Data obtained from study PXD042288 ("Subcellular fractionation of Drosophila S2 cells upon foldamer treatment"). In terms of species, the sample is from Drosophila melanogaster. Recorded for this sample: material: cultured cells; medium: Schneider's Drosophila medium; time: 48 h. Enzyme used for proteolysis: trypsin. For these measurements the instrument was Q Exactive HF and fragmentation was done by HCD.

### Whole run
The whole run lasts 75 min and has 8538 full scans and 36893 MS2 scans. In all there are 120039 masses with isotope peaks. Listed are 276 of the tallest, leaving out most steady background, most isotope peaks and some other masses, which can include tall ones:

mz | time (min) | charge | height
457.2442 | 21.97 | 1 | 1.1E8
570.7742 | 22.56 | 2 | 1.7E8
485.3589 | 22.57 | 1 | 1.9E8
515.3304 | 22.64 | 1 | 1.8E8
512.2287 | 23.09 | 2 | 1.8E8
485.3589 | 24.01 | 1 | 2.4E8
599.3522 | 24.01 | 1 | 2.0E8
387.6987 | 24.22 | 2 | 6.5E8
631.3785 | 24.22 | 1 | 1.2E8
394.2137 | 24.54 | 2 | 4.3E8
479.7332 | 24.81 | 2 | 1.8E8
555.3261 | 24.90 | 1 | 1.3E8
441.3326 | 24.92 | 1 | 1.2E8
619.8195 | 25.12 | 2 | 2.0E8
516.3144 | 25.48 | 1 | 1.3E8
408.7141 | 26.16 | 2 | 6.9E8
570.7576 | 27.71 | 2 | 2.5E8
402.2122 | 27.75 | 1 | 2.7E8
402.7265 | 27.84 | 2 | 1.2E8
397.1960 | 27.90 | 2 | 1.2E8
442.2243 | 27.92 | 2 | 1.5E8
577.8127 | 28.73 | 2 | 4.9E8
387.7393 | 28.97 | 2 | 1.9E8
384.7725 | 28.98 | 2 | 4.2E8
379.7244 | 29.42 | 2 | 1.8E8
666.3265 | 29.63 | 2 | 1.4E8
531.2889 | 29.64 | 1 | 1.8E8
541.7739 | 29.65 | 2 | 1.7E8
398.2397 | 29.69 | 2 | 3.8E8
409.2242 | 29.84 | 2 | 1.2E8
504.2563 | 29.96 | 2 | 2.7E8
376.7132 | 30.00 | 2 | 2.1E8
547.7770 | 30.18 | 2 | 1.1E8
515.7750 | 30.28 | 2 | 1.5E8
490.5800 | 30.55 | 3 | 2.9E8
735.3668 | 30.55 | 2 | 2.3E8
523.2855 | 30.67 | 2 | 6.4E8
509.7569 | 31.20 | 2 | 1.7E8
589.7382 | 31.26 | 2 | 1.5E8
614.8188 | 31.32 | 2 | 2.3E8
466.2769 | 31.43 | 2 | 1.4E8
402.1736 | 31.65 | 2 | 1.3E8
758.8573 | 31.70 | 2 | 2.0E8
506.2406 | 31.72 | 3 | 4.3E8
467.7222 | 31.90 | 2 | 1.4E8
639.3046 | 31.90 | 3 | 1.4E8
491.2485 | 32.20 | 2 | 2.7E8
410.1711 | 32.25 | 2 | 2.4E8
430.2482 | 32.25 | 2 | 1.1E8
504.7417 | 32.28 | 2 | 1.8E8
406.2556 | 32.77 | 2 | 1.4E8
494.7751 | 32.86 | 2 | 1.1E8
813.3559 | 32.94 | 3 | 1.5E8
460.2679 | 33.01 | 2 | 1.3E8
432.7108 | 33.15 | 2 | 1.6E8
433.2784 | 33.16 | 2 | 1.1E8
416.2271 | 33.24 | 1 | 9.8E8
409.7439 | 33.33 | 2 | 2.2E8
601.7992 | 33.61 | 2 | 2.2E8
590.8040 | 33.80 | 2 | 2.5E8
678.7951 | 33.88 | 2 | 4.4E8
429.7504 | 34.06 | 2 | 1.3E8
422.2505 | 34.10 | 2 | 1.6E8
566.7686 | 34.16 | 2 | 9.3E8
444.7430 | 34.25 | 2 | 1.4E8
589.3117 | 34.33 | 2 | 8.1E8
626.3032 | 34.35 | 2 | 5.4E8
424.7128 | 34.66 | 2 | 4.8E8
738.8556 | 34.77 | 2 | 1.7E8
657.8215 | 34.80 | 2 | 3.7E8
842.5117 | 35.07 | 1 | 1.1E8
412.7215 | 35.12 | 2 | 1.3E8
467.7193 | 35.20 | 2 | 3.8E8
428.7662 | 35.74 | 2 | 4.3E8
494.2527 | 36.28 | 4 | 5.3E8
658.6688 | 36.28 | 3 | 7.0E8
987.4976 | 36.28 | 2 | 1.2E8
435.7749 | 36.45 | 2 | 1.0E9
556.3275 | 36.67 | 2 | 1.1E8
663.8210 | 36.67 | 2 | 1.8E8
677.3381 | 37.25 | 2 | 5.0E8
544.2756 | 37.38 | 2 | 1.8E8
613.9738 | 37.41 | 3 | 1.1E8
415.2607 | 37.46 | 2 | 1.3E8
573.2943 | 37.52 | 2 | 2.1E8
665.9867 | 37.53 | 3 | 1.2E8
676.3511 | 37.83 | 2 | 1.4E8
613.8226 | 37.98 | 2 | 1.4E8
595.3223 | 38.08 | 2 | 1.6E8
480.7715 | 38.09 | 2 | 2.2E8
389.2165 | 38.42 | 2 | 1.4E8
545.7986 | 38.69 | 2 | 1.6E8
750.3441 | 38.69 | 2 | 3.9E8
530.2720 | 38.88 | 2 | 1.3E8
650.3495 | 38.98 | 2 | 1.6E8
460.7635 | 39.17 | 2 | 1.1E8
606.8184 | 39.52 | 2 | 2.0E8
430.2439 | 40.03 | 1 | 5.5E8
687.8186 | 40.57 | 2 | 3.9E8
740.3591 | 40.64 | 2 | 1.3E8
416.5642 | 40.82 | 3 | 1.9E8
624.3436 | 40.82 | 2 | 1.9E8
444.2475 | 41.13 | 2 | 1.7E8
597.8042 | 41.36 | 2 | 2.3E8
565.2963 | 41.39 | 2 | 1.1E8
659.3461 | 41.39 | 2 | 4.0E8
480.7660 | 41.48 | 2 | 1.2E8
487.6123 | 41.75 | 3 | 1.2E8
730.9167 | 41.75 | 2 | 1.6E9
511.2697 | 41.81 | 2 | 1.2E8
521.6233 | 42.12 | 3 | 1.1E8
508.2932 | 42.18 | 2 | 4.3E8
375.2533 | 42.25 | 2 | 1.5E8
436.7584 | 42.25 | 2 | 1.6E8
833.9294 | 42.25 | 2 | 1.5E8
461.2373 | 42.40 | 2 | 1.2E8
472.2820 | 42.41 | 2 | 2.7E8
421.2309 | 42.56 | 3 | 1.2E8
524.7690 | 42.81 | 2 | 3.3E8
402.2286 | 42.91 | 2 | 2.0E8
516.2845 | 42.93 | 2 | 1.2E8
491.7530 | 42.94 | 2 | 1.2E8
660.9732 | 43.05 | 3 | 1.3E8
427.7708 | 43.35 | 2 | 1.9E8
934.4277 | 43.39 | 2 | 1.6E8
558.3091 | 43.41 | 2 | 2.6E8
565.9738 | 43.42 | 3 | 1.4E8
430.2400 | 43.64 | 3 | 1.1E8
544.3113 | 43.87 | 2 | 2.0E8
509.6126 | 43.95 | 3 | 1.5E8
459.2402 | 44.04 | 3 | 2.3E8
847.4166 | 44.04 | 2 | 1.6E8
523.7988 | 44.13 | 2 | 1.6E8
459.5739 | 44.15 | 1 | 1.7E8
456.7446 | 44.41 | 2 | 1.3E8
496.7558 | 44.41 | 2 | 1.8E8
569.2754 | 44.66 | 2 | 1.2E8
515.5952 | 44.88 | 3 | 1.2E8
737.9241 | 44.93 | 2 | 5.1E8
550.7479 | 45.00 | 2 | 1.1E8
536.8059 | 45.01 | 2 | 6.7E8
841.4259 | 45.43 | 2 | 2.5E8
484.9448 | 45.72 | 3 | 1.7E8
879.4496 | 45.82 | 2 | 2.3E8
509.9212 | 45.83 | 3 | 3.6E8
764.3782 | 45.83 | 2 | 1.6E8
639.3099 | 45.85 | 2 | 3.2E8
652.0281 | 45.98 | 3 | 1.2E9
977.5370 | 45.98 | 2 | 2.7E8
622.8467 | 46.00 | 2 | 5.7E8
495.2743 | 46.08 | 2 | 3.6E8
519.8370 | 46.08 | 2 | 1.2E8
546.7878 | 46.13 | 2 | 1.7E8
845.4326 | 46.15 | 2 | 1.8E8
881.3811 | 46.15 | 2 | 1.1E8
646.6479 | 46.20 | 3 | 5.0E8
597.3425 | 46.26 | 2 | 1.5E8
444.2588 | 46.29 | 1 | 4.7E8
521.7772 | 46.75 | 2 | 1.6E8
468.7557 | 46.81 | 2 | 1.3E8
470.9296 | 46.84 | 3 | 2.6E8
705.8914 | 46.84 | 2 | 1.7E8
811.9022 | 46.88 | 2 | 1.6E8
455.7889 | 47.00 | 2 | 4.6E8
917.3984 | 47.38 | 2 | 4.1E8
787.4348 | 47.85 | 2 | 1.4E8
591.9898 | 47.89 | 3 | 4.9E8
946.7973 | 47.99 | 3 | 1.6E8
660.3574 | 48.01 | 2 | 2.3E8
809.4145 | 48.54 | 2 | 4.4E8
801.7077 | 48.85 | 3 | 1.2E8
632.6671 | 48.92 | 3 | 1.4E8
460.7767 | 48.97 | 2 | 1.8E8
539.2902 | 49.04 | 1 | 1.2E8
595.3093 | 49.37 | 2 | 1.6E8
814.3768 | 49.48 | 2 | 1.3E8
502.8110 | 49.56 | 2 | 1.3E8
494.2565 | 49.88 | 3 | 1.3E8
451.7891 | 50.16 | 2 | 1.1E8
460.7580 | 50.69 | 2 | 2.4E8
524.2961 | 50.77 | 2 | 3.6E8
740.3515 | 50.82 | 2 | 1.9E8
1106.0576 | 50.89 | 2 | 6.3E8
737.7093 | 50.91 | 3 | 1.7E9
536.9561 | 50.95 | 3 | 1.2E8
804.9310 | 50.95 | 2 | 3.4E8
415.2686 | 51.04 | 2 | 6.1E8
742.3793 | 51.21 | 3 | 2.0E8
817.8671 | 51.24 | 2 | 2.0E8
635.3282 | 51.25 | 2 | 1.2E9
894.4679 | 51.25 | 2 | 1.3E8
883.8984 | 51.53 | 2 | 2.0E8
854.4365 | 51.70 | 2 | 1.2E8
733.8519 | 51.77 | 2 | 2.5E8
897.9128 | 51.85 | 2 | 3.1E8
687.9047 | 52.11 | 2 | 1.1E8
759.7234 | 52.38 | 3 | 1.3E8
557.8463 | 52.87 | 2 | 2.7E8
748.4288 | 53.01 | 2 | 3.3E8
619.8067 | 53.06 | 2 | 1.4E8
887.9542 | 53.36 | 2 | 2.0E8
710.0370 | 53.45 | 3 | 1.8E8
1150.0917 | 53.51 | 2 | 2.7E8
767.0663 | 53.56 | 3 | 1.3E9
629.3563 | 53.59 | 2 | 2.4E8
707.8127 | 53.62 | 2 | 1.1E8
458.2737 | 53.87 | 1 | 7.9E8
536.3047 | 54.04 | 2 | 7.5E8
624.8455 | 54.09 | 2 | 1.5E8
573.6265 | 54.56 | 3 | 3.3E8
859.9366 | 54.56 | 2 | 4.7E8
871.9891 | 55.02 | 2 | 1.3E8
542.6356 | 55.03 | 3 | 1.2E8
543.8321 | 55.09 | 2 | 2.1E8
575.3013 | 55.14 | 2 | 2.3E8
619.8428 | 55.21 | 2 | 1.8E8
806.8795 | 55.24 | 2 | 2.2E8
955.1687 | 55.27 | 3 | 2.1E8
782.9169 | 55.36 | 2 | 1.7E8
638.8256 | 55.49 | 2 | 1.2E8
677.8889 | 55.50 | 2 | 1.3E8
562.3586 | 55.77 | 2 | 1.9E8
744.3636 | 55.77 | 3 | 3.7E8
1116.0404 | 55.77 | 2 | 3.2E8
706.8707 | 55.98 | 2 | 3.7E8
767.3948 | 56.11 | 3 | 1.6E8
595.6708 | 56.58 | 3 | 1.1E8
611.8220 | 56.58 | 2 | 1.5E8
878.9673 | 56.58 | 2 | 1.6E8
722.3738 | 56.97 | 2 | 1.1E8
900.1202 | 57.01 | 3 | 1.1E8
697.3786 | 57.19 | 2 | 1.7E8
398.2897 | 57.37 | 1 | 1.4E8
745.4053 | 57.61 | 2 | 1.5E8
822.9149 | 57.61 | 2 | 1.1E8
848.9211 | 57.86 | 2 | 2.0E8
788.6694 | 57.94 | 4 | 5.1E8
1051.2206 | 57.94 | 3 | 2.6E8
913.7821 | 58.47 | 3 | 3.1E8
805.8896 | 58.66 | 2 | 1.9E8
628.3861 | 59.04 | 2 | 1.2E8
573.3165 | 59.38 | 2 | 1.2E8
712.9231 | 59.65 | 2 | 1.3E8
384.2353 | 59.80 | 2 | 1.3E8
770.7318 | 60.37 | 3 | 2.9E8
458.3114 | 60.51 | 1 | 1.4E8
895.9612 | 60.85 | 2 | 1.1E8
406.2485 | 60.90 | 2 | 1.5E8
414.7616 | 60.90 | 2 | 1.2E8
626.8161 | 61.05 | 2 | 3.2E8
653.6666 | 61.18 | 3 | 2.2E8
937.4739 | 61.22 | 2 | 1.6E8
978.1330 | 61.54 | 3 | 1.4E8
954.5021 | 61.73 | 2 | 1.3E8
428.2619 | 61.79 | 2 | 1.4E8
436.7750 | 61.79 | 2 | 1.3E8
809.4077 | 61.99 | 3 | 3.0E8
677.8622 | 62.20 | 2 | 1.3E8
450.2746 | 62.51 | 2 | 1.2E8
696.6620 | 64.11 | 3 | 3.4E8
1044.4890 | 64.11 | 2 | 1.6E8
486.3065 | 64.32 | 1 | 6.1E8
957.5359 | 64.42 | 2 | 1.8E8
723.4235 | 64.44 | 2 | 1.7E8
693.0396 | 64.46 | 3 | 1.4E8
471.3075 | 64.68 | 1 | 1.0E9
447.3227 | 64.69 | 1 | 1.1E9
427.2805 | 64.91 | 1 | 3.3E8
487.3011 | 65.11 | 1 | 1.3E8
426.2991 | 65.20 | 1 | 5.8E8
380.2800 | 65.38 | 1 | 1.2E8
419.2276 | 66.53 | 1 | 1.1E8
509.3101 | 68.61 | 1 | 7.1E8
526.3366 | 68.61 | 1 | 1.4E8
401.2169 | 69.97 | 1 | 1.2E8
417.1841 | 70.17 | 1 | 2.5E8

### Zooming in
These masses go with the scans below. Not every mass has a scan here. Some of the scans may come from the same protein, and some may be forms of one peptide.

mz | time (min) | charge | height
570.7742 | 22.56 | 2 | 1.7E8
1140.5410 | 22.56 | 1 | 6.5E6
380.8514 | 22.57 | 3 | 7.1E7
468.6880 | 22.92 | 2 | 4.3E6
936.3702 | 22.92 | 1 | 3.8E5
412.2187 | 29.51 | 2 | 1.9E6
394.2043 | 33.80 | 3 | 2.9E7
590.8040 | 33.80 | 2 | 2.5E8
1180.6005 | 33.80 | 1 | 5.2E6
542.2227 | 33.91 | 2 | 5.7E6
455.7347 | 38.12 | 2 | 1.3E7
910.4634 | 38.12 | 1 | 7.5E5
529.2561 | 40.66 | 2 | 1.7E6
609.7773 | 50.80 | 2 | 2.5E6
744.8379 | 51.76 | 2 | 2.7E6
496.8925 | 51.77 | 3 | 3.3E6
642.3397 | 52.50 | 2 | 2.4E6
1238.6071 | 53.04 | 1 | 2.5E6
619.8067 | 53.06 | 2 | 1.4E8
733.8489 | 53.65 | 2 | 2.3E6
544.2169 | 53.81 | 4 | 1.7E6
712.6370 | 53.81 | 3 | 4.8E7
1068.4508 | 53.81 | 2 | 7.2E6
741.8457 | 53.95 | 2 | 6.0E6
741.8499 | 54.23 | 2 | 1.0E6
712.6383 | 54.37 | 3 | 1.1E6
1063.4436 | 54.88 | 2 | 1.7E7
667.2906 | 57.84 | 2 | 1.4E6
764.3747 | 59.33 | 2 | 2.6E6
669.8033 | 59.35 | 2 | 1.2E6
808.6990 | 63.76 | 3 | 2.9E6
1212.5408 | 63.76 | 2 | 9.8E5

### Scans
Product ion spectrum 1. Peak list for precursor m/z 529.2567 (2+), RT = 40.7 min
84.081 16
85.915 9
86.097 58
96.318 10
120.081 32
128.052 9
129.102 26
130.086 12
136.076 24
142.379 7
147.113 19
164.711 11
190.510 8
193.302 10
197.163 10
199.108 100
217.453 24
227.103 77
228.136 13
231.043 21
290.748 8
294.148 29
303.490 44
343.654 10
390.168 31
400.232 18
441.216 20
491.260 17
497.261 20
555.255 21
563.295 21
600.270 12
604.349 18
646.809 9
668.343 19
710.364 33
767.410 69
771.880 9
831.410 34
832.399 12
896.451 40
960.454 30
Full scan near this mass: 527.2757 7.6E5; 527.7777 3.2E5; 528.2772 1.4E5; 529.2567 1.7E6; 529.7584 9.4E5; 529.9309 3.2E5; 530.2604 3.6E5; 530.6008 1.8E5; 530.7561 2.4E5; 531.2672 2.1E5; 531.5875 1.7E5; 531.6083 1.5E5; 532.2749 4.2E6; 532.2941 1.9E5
Proposed peptide: PEYLNFM[+15.9949]K (almost certain)
Annotated peaks:
147.113 → y1+
294.148 → y2+
441.216 → y3+
555.255 → y4+
668.343 → y5+
831.410 → y6+
960.454 → y7+
227.103 → b2+
390.168 → b3+
129.102 → y1-H2O+
130.086 → y1-NH3+
491.260 → y4-CH4SO+
604.349 → y5-CH4SO+
767.410 → y6-CH4SO+
896.451 → y7-CH4SO+
600.270 → b5-NH3+
199.108 → a2+
228.136 → LN internal
84.081 → imm(K-NH3)
86.097 → imm(L/I)
120.081 → imm(F)
136.076 → imm(Y)

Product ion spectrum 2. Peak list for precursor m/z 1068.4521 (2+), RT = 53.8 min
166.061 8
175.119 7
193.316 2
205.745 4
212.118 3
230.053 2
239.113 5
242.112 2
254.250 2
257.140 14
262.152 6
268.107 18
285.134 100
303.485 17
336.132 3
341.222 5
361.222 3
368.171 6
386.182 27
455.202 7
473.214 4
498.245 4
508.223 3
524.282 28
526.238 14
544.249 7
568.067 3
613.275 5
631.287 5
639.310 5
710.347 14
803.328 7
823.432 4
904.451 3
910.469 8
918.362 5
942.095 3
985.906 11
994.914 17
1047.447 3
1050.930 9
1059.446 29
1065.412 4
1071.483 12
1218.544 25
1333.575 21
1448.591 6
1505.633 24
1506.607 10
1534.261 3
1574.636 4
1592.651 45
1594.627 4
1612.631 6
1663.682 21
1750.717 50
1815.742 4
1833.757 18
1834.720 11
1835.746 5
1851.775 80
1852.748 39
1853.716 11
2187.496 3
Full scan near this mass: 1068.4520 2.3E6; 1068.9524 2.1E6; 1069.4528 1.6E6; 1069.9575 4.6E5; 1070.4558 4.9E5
Proposed peptide: FHTSASGDDFC[+58.0055]SLADYVSR (highly likely)
Annotated peaks:
175.119 → y1+
262.152 → y2+
361.222 → y3+
524.282 → y4+
639.310 → y5+
710.347 → y6+
823.432 → y7+
910.469 → y8+
1071.483 → y9+
1218.544 → y10+
1333.575 → y11+
1448.591 → y12+
1505.633 → y13+
1592.651 → y14+
1663.682 → y15+
1750.717 → y16+
1851.775 → y17+
994.914 → y18++
285.134 → b2+
386.182 → b3+
473.214 → b4+
544.249 → b5+
631.287 → b6+
803.328 → b8+
918.362 → b9+
1065.412 → b10+
1612.631 → b15+
1574.636 → y14-H2O+
1833.757 → y17-H2O+
1834.720 → y17-NH3+
985.906 → y18-H2O++
368.171 → b3-H2O+
455.202 → b4-H2O+
526.238 → b5-H2O+
613.275 → b6-H2O+
1594.627 → b15-H2O+
257.140 → a2+
1059.446 → parent-H2O++
239.113 → HT internal

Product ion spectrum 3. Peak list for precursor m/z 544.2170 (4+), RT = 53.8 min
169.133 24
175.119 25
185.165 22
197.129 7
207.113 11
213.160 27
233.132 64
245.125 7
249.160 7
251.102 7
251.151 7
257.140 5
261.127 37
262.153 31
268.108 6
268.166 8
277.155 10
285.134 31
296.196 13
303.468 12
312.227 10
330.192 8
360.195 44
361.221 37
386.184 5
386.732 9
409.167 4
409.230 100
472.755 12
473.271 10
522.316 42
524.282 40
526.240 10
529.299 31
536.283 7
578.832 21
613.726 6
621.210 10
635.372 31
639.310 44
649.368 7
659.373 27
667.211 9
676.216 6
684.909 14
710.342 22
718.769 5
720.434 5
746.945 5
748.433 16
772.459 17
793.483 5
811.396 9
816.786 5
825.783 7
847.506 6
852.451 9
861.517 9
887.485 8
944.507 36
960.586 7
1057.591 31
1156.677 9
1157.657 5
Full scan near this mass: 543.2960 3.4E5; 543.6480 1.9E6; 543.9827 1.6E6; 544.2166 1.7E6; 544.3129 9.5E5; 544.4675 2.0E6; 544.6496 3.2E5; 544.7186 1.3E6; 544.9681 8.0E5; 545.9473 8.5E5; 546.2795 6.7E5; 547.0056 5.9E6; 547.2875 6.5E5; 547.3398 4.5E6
Proposed peptide: FHTSASGDDFC[+58.0055]SLADYVSR with a calcium ion in place of two protons (+37.947 Da) (unlocalised) (about even)
Annotated peaks:
175.119 → y1+
262.153 → y2+
361.221 → y3+
524.282 → y4+
639.310 → y5+
710.342 → y6+
285.134 → b2+
386.184 → b3+
676.216 → b12++
825.783 → b15++
245.125 → y2-NH3+
526.240 → b5-H2O+
667.211 → b12-H2O++
816.786 → b15-H2O++
257.140 → a2+

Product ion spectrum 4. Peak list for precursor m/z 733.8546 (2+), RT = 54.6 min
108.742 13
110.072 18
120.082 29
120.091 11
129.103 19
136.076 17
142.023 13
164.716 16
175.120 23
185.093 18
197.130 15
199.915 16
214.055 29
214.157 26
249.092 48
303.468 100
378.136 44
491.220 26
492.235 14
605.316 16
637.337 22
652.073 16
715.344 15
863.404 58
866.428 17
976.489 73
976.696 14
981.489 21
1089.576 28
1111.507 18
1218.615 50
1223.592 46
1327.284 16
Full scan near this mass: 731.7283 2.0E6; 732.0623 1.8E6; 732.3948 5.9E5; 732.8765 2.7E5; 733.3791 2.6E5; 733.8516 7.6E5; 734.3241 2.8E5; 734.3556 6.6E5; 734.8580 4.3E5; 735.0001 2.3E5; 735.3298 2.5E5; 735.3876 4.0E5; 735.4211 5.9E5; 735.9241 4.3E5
Proposed peptide: TM[+15.9949]ELIEELTEDK (highly likely)
Annotated peaks:
492.235 → y4+
605.316 → y5+
863.404 → y7+
976.489 → y8+
1089.576 → y9+
1218.615 → y10+
249.092 → b2+
378.136 → b3+
491.220 → b4+
129.103 → y1-H2O+
185.093 → b2-CH4SO+
715.344 → b6-H2O+

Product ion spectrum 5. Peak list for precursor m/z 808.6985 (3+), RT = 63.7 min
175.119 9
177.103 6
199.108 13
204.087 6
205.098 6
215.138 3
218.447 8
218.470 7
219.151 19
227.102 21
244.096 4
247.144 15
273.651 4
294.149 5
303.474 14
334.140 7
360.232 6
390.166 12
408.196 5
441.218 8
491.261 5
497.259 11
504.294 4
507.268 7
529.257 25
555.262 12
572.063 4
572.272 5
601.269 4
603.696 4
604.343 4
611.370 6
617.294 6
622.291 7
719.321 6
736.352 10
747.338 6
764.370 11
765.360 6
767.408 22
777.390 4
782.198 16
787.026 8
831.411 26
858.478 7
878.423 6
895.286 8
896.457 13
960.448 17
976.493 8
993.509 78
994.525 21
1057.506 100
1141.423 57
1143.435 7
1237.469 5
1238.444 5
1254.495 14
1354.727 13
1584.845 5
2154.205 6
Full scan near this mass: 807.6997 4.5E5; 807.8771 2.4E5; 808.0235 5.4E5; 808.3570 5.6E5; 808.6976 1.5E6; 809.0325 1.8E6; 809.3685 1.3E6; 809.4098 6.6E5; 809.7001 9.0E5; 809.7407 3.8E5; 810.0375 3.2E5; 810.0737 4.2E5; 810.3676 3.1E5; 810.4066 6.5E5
Compared with scan 1, the neutral mass is about 1366.57 Da heavier. Shared peaks include that scan's y2+, y3+, y4+, y6+ and y7+.
Proposed peptide: VFIM[+15.9949]DNC[+58.0055]EDLIPEYLNFM[+15.9949]K (highly likely)
Annotated peaks:
294.149 → y2+
441.218 → y3+
555.262 → y4+
831.411 → y6+
960.448 → y7+
1057.506 → y8+
529.257 → y8++
764.370 → y12++
247.144 → b2+
360.232 → b3+
507.268 → b4+
622.291 → b5+
1141.423 → b9+
1254.495 → b10+
491.261 → y4-CH4SO+
767.408 → y6-CH4SO+
896.457 → y7-CH4SO+
993.509 → y8-CH4SO+
497.259 → y8-CH4SO++
1237.469 → b10-NH3+
219.151 → a2+
199.108 → PE-CO internal
227.102 → PE internal
390.166 → PEY internal
408.196 → FIM[+15.9949] internal
617.294 → PEYLN internal

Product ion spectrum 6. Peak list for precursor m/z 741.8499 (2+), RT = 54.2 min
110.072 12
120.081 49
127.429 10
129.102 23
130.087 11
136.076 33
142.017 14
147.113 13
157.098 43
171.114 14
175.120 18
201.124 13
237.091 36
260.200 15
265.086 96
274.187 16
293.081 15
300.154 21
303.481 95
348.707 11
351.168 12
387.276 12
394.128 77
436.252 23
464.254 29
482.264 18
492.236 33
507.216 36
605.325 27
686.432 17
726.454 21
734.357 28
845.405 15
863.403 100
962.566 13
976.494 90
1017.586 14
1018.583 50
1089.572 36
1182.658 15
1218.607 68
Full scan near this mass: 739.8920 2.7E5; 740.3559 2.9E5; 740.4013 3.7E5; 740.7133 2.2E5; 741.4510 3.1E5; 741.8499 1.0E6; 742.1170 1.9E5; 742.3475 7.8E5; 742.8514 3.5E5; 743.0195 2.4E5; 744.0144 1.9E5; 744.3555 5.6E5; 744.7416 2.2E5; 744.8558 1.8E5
Against scan 4, this peptide measures about 15.99 Da heavier. The peaks in common include that scan's y4+, y5+, y7+, y8+, y9+ and y10+. Moved by the same mass: scan 4's b2+ to 265.086, b3+ to 394.128, b4+ to 507.216.
Proposed peptide: TM[+31.9898]ELIEELTEDK (highly likely)
Annotated peaks:
147.113 → y1+
492.236 → y4+
605.325 → y5+
734.357 → y6+
863.403 → y7+
976.494 → y8+
1089.572 → y9+
1218.607 → y10+
265.086 → b2+
394.128 → b3+
507.216 → b4+
129.102 → y1-H2O+
130.087 → y1-NH3+
845.405 → y7-H2O+
237.091 → a2+
293.081 → M[+31.9898]E internal

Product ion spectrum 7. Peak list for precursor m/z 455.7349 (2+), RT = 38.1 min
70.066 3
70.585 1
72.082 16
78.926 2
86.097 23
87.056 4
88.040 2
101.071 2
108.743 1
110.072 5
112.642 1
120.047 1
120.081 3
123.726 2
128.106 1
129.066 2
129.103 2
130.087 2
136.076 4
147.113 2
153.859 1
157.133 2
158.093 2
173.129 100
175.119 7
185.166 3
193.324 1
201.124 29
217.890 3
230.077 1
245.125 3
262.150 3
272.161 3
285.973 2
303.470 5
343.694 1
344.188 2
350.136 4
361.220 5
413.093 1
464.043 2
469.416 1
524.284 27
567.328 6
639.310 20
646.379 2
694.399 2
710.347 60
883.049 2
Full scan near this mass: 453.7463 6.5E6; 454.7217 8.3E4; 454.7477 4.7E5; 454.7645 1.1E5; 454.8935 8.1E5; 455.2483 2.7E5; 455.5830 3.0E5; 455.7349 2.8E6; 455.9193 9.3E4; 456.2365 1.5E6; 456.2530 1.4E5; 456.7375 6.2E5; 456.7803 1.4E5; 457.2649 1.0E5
Relative to scan 2, this peptide measures about 1225.43 Da lighter. The peaks in common include that scan's y1+, y2+, y3+, y4+, y5+ and y6+.
Proposed peptide: SLADYVSR (almost certain)
Annotated peaks:
175.119 → y1+
262.150 → y2+
361.220 → y3+
524.284 → y4+
639.310 → y5+
710.347 → y6+
201.124 → b2+
272.161 → b3+
158.093 → y1-NH3+
245.125 → y2-NH3+
173.129 → a2+
350.136 → ADY internal
72.082 → imm(V)
86.097 → imm(L/I)
88.040 → imm(D)
136.076 → imm(Y)

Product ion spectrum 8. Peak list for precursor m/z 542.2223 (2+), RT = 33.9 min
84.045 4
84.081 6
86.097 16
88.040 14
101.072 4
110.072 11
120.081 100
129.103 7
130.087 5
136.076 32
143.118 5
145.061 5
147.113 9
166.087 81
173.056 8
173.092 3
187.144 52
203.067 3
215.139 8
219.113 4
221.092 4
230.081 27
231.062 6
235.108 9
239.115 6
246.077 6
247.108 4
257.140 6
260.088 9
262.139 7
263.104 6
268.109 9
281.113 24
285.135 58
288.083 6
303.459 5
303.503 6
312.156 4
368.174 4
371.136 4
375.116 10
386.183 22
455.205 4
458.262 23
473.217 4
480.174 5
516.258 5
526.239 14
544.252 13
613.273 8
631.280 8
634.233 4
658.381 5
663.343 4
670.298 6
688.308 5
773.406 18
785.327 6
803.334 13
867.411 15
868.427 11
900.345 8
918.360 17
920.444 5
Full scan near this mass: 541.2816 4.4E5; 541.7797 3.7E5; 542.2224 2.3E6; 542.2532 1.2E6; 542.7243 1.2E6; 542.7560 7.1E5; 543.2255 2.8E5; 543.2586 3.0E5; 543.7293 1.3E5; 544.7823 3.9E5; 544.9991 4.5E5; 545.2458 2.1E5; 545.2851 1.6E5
Compared with scan 2, this peptide measures about 1052.46 Da lighter. Shared peaks include scan 2's b2+, b3+, b4+, b5+, b6+, b8+ and b9+. Moved by the same mass: scan 2's y10+ to 166.087 (y1+ here), y11+ to 281.113 (y2+ here).
Proposed peptide: FHTSASGDDF (almost certain)
Annotated peaks:
166.087 → y1+
281.113 → y2+
285.135 → b2+
386.183 → b3+
473.217 → b4+
544.252 → b5+
631.280 → b6+
688.308 → b7+
803.334 → b8+
918.360 → b9+
263.104 → y2-H2O+
368.174 → b3-H2O+
455.205 → b4-H2O+
526.239 → b5-H2O+
613.273 → b6-H2O+
670.298 → b7-H2O+
785.327 → b8-H2O+
900.345 → b9-H2O+
257.140 → a2+
516.258 → a5+
145.061 → SG internal
173.056 → GD internal
203.067 → DD-CO internal
231.062 → DD internal
239.115 → HT internal
260.088 → SGD internal
288.083 → GDD internal
375.116 → SGDD internal
88.040 → imm(D)
110.072 → imm(H)
120.081 → imm(F)

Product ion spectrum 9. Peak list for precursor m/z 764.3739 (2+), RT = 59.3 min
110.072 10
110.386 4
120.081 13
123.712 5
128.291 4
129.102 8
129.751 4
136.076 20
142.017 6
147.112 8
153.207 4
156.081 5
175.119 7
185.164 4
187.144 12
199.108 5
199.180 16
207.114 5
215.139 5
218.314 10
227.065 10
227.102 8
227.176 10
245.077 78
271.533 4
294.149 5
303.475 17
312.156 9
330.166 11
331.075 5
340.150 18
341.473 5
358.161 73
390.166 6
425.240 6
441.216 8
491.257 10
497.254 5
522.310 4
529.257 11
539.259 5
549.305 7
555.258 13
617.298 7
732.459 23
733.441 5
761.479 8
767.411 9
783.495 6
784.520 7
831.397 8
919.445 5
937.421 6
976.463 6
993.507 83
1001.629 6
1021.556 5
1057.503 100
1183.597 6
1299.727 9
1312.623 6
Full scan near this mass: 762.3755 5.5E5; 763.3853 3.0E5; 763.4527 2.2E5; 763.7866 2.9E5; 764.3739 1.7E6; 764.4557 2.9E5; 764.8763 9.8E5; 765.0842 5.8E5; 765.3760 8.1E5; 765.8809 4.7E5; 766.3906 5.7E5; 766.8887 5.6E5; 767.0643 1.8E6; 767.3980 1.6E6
Against scan 1, the neutral mass is about 470.23 Da heavier. Recurring here: that scan's y1+, y2+, y3+, y4+ and y6+.
Proposed peptide: EDLIPEYLNFM[+15.9949]K (almost certain)
Annotated peaks:
147.112 → y1+
294.149 → y2+
441.216 → y3+
555.258 → y4+
831.397 → y6+
1057.503 → y8+
529.257 → y8++
245.077 → b2+
358.161 → b3+
129.102 → y1-H2O+
767.411 → y6-CH4SO+
993.507 → y8-CH4SO+
497.254 → y8-CH4SO++
227.065 → b2-H2O+
340.150 → b3-H2O+
330.166 → a3+
199.108 → PE-CO internal
199.180 → LI-CO internal
227.102 → PE internal
227.176 → LI internal
390.166 → PEY internal
617.298 → PEYLN internal
120.081 → imm(F)
136.076 → imm(Y)

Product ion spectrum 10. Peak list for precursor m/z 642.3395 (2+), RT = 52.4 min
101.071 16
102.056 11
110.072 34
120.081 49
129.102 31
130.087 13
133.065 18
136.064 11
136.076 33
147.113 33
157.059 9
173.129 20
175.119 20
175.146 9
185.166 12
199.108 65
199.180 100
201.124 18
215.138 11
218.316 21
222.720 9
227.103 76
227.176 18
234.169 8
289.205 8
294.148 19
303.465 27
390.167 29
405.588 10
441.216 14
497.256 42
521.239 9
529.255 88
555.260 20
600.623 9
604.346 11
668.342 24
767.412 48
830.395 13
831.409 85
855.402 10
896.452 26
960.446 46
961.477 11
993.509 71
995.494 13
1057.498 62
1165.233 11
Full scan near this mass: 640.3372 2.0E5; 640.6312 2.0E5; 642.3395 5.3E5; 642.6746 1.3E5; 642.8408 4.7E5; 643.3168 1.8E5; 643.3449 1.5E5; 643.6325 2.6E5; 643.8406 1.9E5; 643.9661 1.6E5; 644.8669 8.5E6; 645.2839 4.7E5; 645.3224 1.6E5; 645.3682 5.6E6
Compared with scan 1, this peptide measures about 226.17 Da heavier. Recurring here: that scan's y1+, y2+, y3+, y4+, y5+, y6+ and y7+.
Proposed peptide: LIPEYLNFM[+15.9949]K (almost certain)
Annotated peaks:
147.113 → y1+
294.148 → y2+
441.216 → y3+
555.260 → y4+
668.342 → y5+
831.409 → y6+
960.446 → y7+
1057.498 → y8+
529.255 → y8++
227.176 → b2+
129.102 → y1-H2O+
130.087 → y1-NH3+
604.346 → y5-CH4SO+
767.412 → y6-CH4SO+
896.452 → y7-CH4SO+
993.509 → y8-CH4SO+
497.256 → y8-CH4SO++
199.180 → a2+
199.108 → PE-CO internal
227.103 → PE internal
390.167 → PEY internal
102.056 → imm(E)
120.081 → imm(F)
136.076 → imm(Y)

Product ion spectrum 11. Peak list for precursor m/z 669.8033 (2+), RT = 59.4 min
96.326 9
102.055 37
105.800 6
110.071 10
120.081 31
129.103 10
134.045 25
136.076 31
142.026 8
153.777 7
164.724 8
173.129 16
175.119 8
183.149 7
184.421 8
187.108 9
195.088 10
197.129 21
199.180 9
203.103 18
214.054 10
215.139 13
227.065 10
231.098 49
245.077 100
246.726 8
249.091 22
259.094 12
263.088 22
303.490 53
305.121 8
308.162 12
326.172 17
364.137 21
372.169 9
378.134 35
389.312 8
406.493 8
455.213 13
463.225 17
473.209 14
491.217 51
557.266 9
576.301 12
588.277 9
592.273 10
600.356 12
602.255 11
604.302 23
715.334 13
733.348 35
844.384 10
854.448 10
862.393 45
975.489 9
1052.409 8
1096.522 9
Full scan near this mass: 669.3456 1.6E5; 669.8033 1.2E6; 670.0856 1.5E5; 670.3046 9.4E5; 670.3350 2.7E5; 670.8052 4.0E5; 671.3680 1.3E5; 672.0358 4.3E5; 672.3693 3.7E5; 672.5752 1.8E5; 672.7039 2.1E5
Relative to scan 4, this peptide measures about 128.10 Da lighter. Recurring here: scan 4's b2+, b3+ and b4+. Shifted by that mass: that scan's y4+ to 364.137 (y3+ here).
Proposed peptide: TM[+15.9949]ELIEELTED (almost certain)
Annotated peaks:
134.045 → y1+
263.088 → y2+
364.137 → y3+
249.091 → b2+
378.134 → b3+
491.217 → b4+
604.302 → b5+
733.348 → b6+
862.393 → b7+
245.077 → y2-H2O+
473.209 → b4-H2O+
715.334 → b6-H2O+
844.384 → b7-H2O+
463.225 → a4+
197.129 → LT-H2O internal
203.103 → TE-CO internal
215.139 → LT internal
231.098 → TE internal
259.094 → EE internal
102.055 → imm(E)

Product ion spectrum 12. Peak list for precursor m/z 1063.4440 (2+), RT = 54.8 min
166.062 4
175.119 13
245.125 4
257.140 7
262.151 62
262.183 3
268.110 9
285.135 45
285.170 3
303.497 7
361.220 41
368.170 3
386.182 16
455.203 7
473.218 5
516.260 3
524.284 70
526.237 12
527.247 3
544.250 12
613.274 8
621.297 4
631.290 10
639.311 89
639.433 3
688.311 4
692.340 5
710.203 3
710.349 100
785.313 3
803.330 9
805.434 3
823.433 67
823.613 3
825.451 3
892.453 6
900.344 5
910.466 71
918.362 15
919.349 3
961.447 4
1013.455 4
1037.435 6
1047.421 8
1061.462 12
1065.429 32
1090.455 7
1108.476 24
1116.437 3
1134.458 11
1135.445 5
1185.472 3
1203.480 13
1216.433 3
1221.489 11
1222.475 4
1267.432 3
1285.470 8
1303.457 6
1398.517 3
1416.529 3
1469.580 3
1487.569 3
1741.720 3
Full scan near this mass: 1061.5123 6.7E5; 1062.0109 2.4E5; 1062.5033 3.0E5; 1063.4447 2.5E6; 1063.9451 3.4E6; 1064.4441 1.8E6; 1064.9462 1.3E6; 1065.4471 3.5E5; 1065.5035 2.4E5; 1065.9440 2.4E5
Proposed peptide: FHTSASGDDFC[+47.9847]SLADYVSR (about even)
Annotated peaks:
175.119 → y1+
262.151 → y2+
361.220 → y3+
524.284 → y4+
639.311 → y5+
710.349 → y6+
823.433 → y7+
910.466 → y8+
1061.462 → y9+
285.135 → b2+
386.182 → b3+
473.218 → b4+
544.250 → b5+
631.290 → b6+
688.311 → b7+
803.330 → b8+
918.362 → b9+
1065.429 → b10+
1216.433 → b11+
1303.457 → b12+
1416.529 → b13+
1487.569 → b14+
245.125 → y2-NH3+
621.297 → y5-H2O+
692.340 → y6-H2O+
892.453 → y8-H2O+
368.170 → b3-H2O+
455.203 → b4-H2O+
526.237 → b5-H2O+
613.274 → b6-H2O+
900.344 → b9-H2O+
1047.421 → b10-H2O+
1469.580 → b14-H2O+
257.140 → a2+
516.260 → a5+
1037.435 → a10+

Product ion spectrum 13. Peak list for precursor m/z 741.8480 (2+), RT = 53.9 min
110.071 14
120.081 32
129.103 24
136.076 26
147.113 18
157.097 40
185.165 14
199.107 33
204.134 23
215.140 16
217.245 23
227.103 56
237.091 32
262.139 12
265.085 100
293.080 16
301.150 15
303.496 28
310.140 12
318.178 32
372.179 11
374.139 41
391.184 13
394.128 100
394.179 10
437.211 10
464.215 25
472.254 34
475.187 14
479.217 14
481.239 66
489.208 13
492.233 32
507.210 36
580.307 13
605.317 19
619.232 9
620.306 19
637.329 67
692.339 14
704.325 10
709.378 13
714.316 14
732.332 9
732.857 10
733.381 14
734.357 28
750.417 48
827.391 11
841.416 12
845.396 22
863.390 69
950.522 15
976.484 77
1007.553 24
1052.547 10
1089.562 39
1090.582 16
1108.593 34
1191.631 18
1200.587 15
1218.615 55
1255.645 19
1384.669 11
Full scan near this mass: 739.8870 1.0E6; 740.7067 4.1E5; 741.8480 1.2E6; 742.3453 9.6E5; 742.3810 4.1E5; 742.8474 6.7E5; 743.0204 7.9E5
Same precursor as scan 6 and at about the same time. Shared peaks include that scan's y1+, y4+, y5+, y6+, y7+, y8+, y9+ and y10+.
Proposed peptide: TM[+31.9898]ELIEELTEDK (highly likely)
Annotated peaks:
147.113 → y1+
262.139 → y2+
391.184 → y3+
492.233 → y4+
605.317 → y5+
734.357 → y6+
863.390 → y7+
976.484 → y8+
1089.562 → y9+
1218.615 → y10+
265.085 → b2+
394.128 → b3+
507.210 → b4+
620.306 → b5+
129.103 → y1-H2O+
845.396 → y7-H2O+
1200.587 → y10-H2O+
489.208 → b4-H2O+
237.091 → a2+
479.217 → a4+
732.857 → parent-H2O++
215.140 → LT internal
293.080 → M[+31.9898]E internal
372.179 → IEE internal

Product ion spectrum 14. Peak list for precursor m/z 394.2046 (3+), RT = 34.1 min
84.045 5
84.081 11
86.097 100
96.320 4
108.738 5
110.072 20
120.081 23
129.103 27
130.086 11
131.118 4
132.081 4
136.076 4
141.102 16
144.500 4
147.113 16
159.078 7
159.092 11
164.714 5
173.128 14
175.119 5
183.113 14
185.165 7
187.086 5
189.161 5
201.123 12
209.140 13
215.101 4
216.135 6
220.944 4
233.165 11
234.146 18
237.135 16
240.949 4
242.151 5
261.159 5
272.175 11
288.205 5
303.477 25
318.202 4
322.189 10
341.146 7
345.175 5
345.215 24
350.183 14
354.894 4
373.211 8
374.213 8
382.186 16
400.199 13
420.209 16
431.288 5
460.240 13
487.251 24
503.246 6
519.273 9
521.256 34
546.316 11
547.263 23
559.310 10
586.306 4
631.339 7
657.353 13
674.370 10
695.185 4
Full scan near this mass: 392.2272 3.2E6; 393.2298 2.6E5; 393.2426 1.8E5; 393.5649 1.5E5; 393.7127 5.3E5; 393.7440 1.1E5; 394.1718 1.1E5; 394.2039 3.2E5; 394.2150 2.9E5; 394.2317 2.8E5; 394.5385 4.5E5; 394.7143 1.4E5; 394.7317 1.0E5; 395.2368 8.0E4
Proposed peptide: HVYFITGESK (almost certain)
Annotated peaks:
147.113 → y1+
234.146 → y2+
420.209 → y4+
521.256 → y5+
237.135 → b2+
400.199 → b3+
547.263 → b4+
129.103 → y1-H2O+
130.086 → y1-NH3+
216.135 → y2-H2O+
345.175 → y3-H2O+
503.246 → y5-H2O+
382.186 → b3-H2O+
209.140 → a2+
519.273 → a4+
159.078 → TG internal
233.165 → FI-CO internal
261.159 → FI internal
84.045 → imm(E-H2O)
84.081 → imm(K-NH3)
86.097 → imm(L/I)
110.072 → imm(H)
120.081 → imm(F)
136.076 → imm(Y)

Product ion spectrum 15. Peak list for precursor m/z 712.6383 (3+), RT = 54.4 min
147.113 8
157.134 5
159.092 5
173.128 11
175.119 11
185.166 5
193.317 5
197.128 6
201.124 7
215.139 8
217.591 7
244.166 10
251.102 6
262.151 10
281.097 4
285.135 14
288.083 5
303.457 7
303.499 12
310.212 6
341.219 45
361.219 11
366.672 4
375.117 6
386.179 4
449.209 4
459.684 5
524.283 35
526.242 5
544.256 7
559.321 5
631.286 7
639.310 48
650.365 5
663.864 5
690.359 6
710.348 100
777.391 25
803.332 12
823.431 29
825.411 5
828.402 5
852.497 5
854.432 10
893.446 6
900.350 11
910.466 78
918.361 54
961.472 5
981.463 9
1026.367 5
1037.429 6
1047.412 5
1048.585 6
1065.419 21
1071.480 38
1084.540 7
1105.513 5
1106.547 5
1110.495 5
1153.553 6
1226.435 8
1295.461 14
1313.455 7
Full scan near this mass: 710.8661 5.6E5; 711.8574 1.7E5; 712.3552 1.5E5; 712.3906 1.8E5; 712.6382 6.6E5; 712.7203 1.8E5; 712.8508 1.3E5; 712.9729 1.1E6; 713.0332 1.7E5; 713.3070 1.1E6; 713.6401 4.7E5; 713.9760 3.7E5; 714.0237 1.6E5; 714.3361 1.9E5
Same neutral mass as scan 2, in a different charge state. Shared peaks include scan 2's y2+, y3+, y4+, y5+, y6+, y7+, y8+ and y9+.
Proposed peptide: FHTSASGDDFC[+58.0055]SLADYVSR (highly likely)
Annotated peaks:
175.119 → y1+
262.151 → y2+
361.219 → y3+
524.283 → y4+
639.310 → y5+
710.348 → y6+
823.431 → y7+
910.466 → y8+
1071.480 → y9+
285.135 → b2+
386.179 → b3+
544.256 → b5+
631.286 → b6+
803.332 → b8+
918.361 → b9+
459.684 → b9++
1065.419 → b10+
1226.435 → b11+
893.446 → y8-NH3+
526.242 → b5-H2O+
900.350 → b9-H2O+
1047.412 → b10-H2O+
1295.461 → b12-H2O+
1037.429 → a10+
173.128 → SL-CO internal
201.124 → SL internal
288.083 → GDD internal
375.117 → SGDD internal

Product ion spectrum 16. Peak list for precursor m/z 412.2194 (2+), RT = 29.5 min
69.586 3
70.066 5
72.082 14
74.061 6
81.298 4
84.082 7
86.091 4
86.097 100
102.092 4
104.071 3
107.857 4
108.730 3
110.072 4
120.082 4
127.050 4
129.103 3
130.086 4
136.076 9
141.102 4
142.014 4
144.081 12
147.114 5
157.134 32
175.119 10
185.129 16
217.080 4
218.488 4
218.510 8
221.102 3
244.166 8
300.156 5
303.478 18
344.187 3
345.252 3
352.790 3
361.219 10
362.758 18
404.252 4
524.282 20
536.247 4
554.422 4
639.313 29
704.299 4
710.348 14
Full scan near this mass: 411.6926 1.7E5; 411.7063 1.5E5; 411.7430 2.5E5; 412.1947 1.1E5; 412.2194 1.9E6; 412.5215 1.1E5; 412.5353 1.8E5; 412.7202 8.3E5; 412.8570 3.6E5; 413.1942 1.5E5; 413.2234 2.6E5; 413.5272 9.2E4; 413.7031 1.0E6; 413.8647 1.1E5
Compared with scan 7, this peptide measures about 87.03 Da lighter. Recurring here: that scan's y1+, y3+, y4+, y5+ and y6+. Moved by the same mass: scan 7's b3+ to 185.129 (b2+ here).
Proposed peptide: LADYVSR (highly likely)
Annotated peaks:
175.119 → y1+
361.219 → y3+
524.282 → y4+
639.313 → y5+
710.348 → y6+
185.129 → b2+
300.156 → b3+
157.134 → a2+
72.082 → imm(V)
86.097 → imm(L/I)
136.076 → imm(Y)

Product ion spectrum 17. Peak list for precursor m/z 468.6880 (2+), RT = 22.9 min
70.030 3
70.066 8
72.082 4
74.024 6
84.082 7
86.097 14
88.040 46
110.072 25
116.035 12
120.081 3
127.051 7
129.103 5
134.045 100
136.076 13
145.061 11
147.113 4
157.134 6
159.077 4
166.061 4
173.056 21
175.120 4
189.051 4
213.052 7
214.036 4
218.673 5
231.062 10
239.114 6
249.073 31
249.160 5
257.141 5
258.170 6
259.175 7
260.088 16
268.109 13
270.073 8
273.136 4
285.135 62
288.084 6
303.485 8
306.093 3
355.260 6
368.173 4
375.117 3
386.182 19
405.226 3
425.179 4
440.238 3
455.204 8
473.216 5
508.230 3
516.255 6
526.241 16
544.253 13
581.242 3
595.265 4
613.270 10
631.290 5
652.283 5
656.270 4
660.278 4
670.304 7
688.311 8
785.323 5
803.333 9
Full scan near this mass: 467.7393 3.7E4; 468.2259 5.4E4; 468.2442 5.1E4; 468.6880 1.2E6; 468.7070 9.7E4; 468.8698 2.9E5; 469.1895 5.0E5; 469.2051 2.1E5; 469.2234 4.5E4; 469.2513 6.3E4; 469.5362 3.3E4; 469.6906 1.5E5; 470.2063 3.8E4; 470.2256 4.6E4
Against scan 8, the neutral mass is about 147.07 Da lighter. Recurring here: scan 8's b2+, b3+, b4+, b5+, b6+, b7+ and b8+. Shifted by that mass: scan 8's y2+ to 134.045 (y1+ here).
Proposed peptide: FHTSASGDD (almost certain)
Annotated peaks:
134.045 → y1+
249.073 → y2+
306.093 → y3+
285.135 → b2+
386.182 → b3+
473.216 → b4+
544.253 → b5+
631.290 → b6+
688.311 → b7+
803.333 → b8+
116.035 → y1-H2O+
231.062 → y2-H2O+
288.084 → y3-H2O+
375.117 → y4-H2O+
368.173 → b3-H2O+
455.204 → b4-H2O+
526.241 → b5-H2O+
613.270 → b6-H2O+
785.323 → b8-H2O+
257.141 → a2+
516.255 → a5+
127.051 → SG-H2O internal
145.061 → SG internal
159.077 → SA internal
173.056 → GD internal
239.114 → HT internal
260.088 → SGD internal
88.040 → imm(D)
110.072 → imm(H)
120.081 → imm(F)

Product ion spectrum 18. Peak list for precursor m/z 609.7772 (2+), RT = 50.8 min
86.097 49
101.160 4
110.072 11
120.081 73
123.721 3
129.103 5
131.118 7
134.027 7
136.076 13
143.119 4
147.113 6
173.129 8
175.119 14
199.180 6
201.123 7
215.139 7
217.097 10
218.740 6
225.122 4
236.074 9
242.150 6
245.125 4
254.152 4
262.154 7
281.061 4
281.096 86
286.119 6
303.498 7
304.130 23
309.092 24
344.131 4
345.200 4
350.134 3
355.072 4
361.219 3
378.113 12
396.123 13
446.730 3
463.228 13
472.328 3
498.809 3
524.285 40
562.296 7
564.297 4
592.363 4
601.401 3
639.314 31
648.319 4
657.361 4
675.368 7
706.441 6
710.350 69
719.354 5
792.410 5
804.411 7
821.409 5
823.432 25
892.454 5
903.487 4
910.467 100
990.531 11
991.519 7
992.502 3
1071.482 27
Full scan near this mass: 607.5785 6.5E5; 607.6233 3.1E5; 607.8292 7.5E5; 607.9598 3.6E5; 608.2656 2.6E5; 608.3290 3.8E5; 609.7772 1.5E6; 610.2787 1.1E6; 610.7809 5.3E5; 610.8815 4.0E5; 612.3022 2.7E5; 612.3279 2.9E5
Relative to scan 2, this peptide measures about 917.35 Da lighter. The peaks in common include scan 2's y2+, y3+, y4+, y5+, y6+, y7+, y8+ and y9+.
Proposed peptide: FC[+58.0055]SLADYVSR (highly likely)
Annotated peaks:
175.119 → y1+
262.154 → y2+
361.219 → y3+
524.285 → y4+
639.314 → y5+
710.350 → y6+
823.432 → y7+
910.467 → y8+
1071.482 → y9+
309.092 → b2+
396.123 → b3+
245.125 → y2-NH3+
892.454 → y8-H2O+
446.730 → y8-H2O++
378.113 → b3-H2O+
281.096 → a2+
173.129 → SL-CO internal
201.123 → SL internal
350.134 → ADY internal
86.097 → imm(L/I)
120.081 → imm(F)
136.076 → imm(Y)

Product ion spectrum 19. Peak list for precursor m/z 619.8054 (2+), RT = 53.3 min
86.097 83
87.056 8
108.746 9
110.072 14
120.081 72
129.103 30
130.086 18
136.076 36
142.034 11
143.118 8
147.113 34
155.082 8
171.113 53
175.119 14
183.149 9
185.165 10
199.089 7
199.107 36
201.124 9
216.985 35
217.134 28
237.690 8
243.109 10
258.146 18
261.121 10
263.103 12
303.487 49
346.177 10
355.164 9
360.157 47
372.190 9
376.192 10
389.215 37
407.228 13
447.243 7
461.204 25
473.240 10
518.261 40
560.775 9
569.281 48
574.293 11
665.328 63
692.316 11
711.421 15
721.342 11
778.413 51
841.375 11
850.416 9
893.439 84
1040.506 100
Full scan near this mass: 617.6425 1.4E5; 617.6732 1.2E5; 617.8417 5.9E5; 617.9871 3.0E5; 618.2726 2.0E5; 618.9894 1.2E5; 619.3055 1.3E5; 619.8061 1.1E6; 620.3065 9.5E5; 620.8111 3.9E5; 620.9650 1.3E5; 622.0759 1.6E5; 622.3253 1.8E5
Proposed peptide: TPFDLFENQK (almost certain)
Annotated peaks:
147.113 → y1+
389.215 → y3+
518.261 → y4+
665.328 → y5+
778.413 → y6+
893.439 → y7+
1040.506 → y8+
569.281 → y9++
199.107 → b2+
346.177 → b3+
461.204 → b4+
574.293 → b5+
129.103 → y1-H2O+
130.086 → y1-NH3+
258.146 → y2-NH3+
372.190 → y3-NH3+
560.775 → y9-NH3++
171.113 → a2+
243.109 → NQ internal
263.103 → FD internal
360.157 → PFD internal
473.240 → PFDL internal
86.097 → imm(L/I)
87.056 → imm(N)
120.081 → imm(F)

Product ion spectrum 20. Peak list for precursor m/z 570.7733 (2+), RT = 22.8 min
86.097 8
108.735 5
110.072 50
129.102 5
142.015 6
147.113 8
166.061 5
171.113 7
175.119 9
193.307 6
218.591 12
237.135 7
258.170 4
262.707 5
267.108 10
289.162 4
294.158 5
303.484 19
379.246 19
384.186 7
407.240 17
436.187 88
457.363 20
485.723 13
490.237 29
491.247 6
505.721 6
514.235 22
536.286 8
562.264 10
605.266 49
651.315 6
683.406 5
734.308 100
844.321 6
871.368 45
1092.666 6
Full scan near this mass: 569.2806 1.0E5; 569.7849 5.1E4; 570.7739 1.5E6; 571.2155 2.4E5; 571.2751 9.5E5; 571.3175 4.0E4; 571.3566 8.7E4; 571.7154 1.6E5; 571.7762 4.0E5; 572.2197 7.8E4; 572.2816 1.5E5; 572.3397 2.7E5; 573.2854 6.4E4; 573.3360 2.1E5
Proposed peptide: LGVHEDSNNR (almost certain)
Annotated peaks:
175.119 → y1+
289.162 → y2+
490.237 → y4+
605.266 → y5+
734.308 → y6+
871.368 → y7+
436.187 → y7++
485.723 → y8++
514.235 → y9++
171.113 → b2+
407.240 → b4+
536.286 → b5+
651.315 → b6+
505.721 → y9-NH3++
379.246 → a4+
562.264 → parent-NH3++
237.135 → VH internal
267.108 → HE internal
294.158 → GVH internal
86.097 → imm(L/I)
110.072 → imm(H)

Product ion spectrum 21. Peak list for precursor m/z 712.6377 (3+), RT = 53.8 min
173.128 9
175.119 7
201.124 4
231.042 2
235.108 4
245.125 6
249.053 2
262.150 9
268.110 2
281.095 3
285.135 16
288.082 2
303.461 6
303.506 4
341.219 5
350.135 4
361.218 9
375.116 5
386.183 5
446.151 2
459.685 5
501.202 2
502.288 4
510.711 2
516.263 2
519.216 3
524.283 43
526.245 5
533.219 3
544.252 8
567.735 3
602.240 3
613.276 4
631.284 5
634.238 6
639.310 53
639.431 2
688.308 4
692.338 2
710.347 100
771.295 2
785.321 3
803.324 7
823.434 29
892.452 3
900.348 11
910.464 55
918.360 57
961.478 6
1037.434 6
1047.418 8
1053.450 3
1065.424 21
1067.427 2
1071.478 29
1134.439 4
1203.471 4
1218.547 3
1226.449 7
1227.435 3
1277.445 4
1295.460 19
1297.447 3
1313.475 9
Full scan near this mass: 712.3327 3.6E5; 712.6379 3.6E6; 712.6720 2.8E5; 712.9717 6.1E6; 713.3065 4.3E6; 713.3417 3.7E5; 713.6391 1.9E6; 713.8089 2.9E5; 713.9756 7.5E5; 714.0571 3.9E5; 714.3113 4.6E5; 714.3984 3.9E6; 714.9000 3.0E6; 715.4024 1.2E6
Same neutral mass as scan 2, in a different charge state and at about the same time. Shared peaks include that scan's y3+, y4+, y5+, y6+, y7+, y8+, y9+ and y10+.
Proposed peptide: FHTSASGDDFC[+58.0055]SLADYVSR (highly likely)
Annotated peaks:
175.119 → y1+
262.150 → y2+
361.218 → y3+
524.283 → y4+
639.310 → y5+
710.347 → y6+
823.434 → y7+
910.464 → y8+
1071.478 → y9+
1218.547 → y10+
285.135 → b2+
386.183 → b3+
544.252 → b5+
631.284 → b6+
688.308 → b7+
918.360 → b9+
459.685 → b9++
1065.424 → b10+
533.219 → b10++
1226.449 → b11+
1313.475 → b12+
245.125 → y2-NH3+
692.338 → y6-H2O+
892.452 → y8-H2O+
526.245 → b5-H2O+
613.276 → b6-H2O+
785.321 → b8-H2O+
900.348 → b9-H2O+
1047.418 → b10-H2O+
1295.460 → b12-H2O+
1037.434 → a10+
173.128 → SL-CO internal
201.124 → SL internal
231.042 → C[+58.0055]S-H2O internal
249.053 → C[+58.0055]S internal
288.082 → GDD internal
350.135 → ADY internal
375.116 → SGDD internal

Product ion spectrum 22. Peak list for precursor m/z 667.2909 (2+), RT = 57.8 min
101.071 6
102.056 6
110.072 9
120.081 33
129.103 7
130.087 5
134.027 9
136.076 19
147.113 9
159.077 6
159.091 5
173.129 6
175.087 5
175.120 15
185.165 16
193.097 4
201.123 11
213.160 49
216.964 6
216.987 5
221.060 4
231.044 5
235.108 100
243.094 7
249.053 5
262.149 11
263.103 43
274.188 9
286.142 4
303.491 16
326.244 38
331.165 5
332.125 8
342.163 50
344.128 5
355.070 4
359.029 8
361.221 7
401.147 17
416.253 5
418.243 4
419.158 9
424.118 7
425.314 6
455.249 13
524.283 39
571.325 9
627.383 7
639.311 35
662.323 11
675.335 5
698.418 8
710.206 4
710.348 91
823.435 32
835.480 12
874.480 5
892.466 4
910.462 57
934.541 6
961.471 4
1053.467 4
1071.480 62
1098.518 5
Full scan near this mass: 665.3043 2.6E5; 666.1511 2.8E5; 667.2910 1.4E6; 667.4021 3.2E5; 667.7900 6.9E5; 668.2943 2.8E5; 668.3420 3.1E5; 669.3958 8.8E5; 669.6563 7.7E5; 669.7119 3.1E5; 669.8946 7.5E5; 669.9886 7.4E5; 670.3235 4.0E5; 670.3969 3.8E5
Against scan 18, this peptide measures about 115.03 Da heavier. Shared peaks include scan 18's y2+, y3+, y4+, y5+, y6+, y7+, y8+ and y9+. Shifted by that mass: scan 18's b2+ to 424.118 (b3+ here).
Proposed peptide: DFC[+58.0055]SLADYVSR (highly likely)
Annotated peaks:
175.120 → y1+
262.149 → y2+
361.221 → y3+
524.283 → y4+
639.311 → y5+
710.348 → y6+
823.435 → y7+
910.462 → y8+
1071.480 → y9+
263.103 → b2+
424.118 → b3+
1053.467 → y9-H2O+
235.108 → a2+
173.129 → SL-CO internal
201.123 → SL internal
221.060 → C[+58.0055]S-CO internal
231.044 → C[+58.0055]S-H2O internal
249.053 → C[+58.0055]S internal
120.081 → imm(F)
136.076 → imm(Y)

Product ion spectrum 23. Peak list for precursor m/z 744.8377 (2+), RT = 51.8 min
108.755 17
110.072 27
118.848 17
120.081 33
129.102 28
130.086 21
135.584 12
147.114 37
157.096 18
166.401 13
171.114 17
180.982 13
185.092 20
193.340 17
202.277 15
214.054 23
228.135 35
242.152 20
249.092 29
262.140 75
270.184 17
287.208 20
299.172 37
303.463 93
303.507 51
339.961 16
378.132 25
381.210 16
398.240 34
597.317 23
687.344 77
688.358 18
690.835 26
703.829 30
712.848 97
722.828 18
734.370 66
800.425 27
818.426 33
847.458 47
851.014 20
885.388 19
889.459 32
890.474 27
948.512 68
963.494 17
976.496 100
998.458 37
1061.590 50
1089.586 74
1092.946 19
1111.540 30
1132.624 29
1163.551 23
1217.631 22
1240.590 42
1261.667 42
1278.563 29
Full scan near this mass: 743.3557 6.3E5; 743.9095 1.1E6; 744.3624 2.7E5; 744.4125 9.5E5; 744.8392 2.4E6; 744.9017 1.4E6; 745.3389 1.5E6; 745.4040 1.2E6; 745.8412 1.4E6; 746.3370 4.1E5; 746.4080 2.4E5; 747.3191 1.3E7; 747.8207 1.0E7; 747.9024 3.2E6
Relative to scan 4, this peptide measures about 21.97 Da heavier. Shared peaks include that scan's b2+ and b3+. Moved by the same mass: that scan's y7+ to 885.388, y8+ to 998.458, y9+ to 1111.540, y10+ to 1240.590.
Proposed peptide: TM[+15.9949]ELIEELTEDK with a sodium ion in place of a proton (+21.982 Da); the site is not settled (highly likely)
Annotated peaks:
147.114 → y1+
262.140 → y2+
734.370 → y6+
885.388 → y7+
998.458 → y8+
1111.540 → y9+
1240.590 → y10+
249.092 → b2+
378.132 → b3+
129.102 → y1-H2O+
130.086 → y1-NH3+
185.092 → b2-CH4SO+
1163.551 → b10-CH4SO+
712.848 → parent-CH4SO++

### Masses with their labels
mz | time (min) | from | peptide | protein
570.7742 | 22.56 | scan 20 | LGVHEDSNNR | Hsp83
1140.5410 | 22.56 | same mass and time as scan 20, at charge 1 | LGVHEDSNNR | Hsp83
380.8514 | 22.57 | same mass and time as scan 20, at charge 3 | LGVHEDSNNR | Hsp83
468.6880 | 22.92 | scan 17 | FHTSASGDD | Hsp83
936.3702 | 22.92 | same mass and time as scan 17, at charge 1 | FHTSASGDD | Hsp83
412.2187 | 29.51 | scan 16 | LADYVSR | Hsp83
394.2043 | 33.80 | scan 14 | HVYFITGESK | Hsp83
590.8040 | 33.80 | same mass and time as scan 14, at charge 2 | HVYFITGESK | Hsp83
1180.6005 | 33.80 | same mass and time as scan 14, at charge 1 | HVYFITGESK | Hsp83
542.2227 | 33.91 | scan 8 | FHTSASGDDF | Hsp83
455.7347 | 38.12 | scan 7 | SLADYVSR | Hsp83
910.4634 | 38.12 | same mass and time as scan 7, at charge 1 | SLADYVSR | Hsp83
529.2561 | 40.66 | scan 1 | PEYLNFM[+15.9949]K | Hsp83
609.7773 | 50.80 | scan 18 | FC[+58.0055]SLADYVSR | Hsp83
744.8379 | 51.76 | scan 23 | TM[+15.9949]ELIEELTEDK with a sodium ion in place of a proton (+21.982 Da); the site is not settled | Hsp83
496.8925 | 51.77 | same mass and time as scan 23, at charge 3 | TM[+15.9949]ELIEELTEDK, carrying a sodium ion in place of a proton (+21.982 Da) at an undetermined site | Hsp83
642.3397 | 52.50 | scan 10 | LIPEYLNFM[+15.9949]K | Hsp83
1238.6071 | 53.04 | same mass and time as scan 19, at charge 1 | TPFDLFENQK | Hsp83
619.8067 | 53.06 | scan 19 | TPFDLFENQK | Hsp83
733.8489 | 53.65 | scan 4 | TM[+15.9949]ELIEELTEDK | Hsp83
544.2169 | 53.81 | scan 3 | FHTSASGDDFC[+58.0055]SLADYVSR plus a calcium ion in place of two protons (+37.947 Da), site not determined (only a guess) | Hsp83, if the peptide is right
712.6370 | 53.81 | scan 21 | FHTSASGDDFC[+58.0055]SLADYVSR | Hsp83
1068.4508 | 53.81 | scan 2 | FHTSASGDDFC[+58.0055]SLADYVSR | Hsp83
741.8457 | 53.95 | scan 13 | TM[+31.9898]ELIEELTEDK | Hsp83
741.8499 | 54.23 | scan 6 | TM[+31.9898]ELIEELTEDK | Hsp83
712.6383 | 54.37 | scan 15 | FHTSASGDDFC[+58.0055]SLADYVSR | Hsp83
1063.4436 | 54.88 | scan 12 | FHTSASGDDFC[+47.9847]SLADYVSR (only a guess) | Hsp83, if the peptide is right
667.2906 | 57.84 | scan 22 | DFC[+58.0055]SLADYVSR | Hsp83
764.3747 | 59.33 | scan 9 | EDLIPEYLNFM[+15.9949]K | Hsp83
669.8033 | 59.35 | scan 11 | TM[+15.9949]ELIEELTED | Hsp83
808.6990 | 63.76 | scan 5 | VFIM[+15.9949]DNC[+58.0055]EDLIPEYLNFM[+15.9949]K | Hsp83
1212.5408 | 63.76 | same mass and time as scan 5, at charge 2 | VFIM[+15.9949]DNC[+58.0055]EDLIPEYLNFM[+15.9949]K | Hsp83

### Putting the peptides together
- Scans 1, 2, 4, 5, 6, 7, 8, 9, 10, 11, 13, 14, 15, 16, 17, 18, 19, 20, 21, 22 and 23: 16 peptides of Heat shock protein 83 (Hsp83, P02828). These scans cover residues 332-341, 353-371, 405-416, 432-441, 450-468 and 475-484 of its 717 residues. Scans 3 and 12 may belong here too.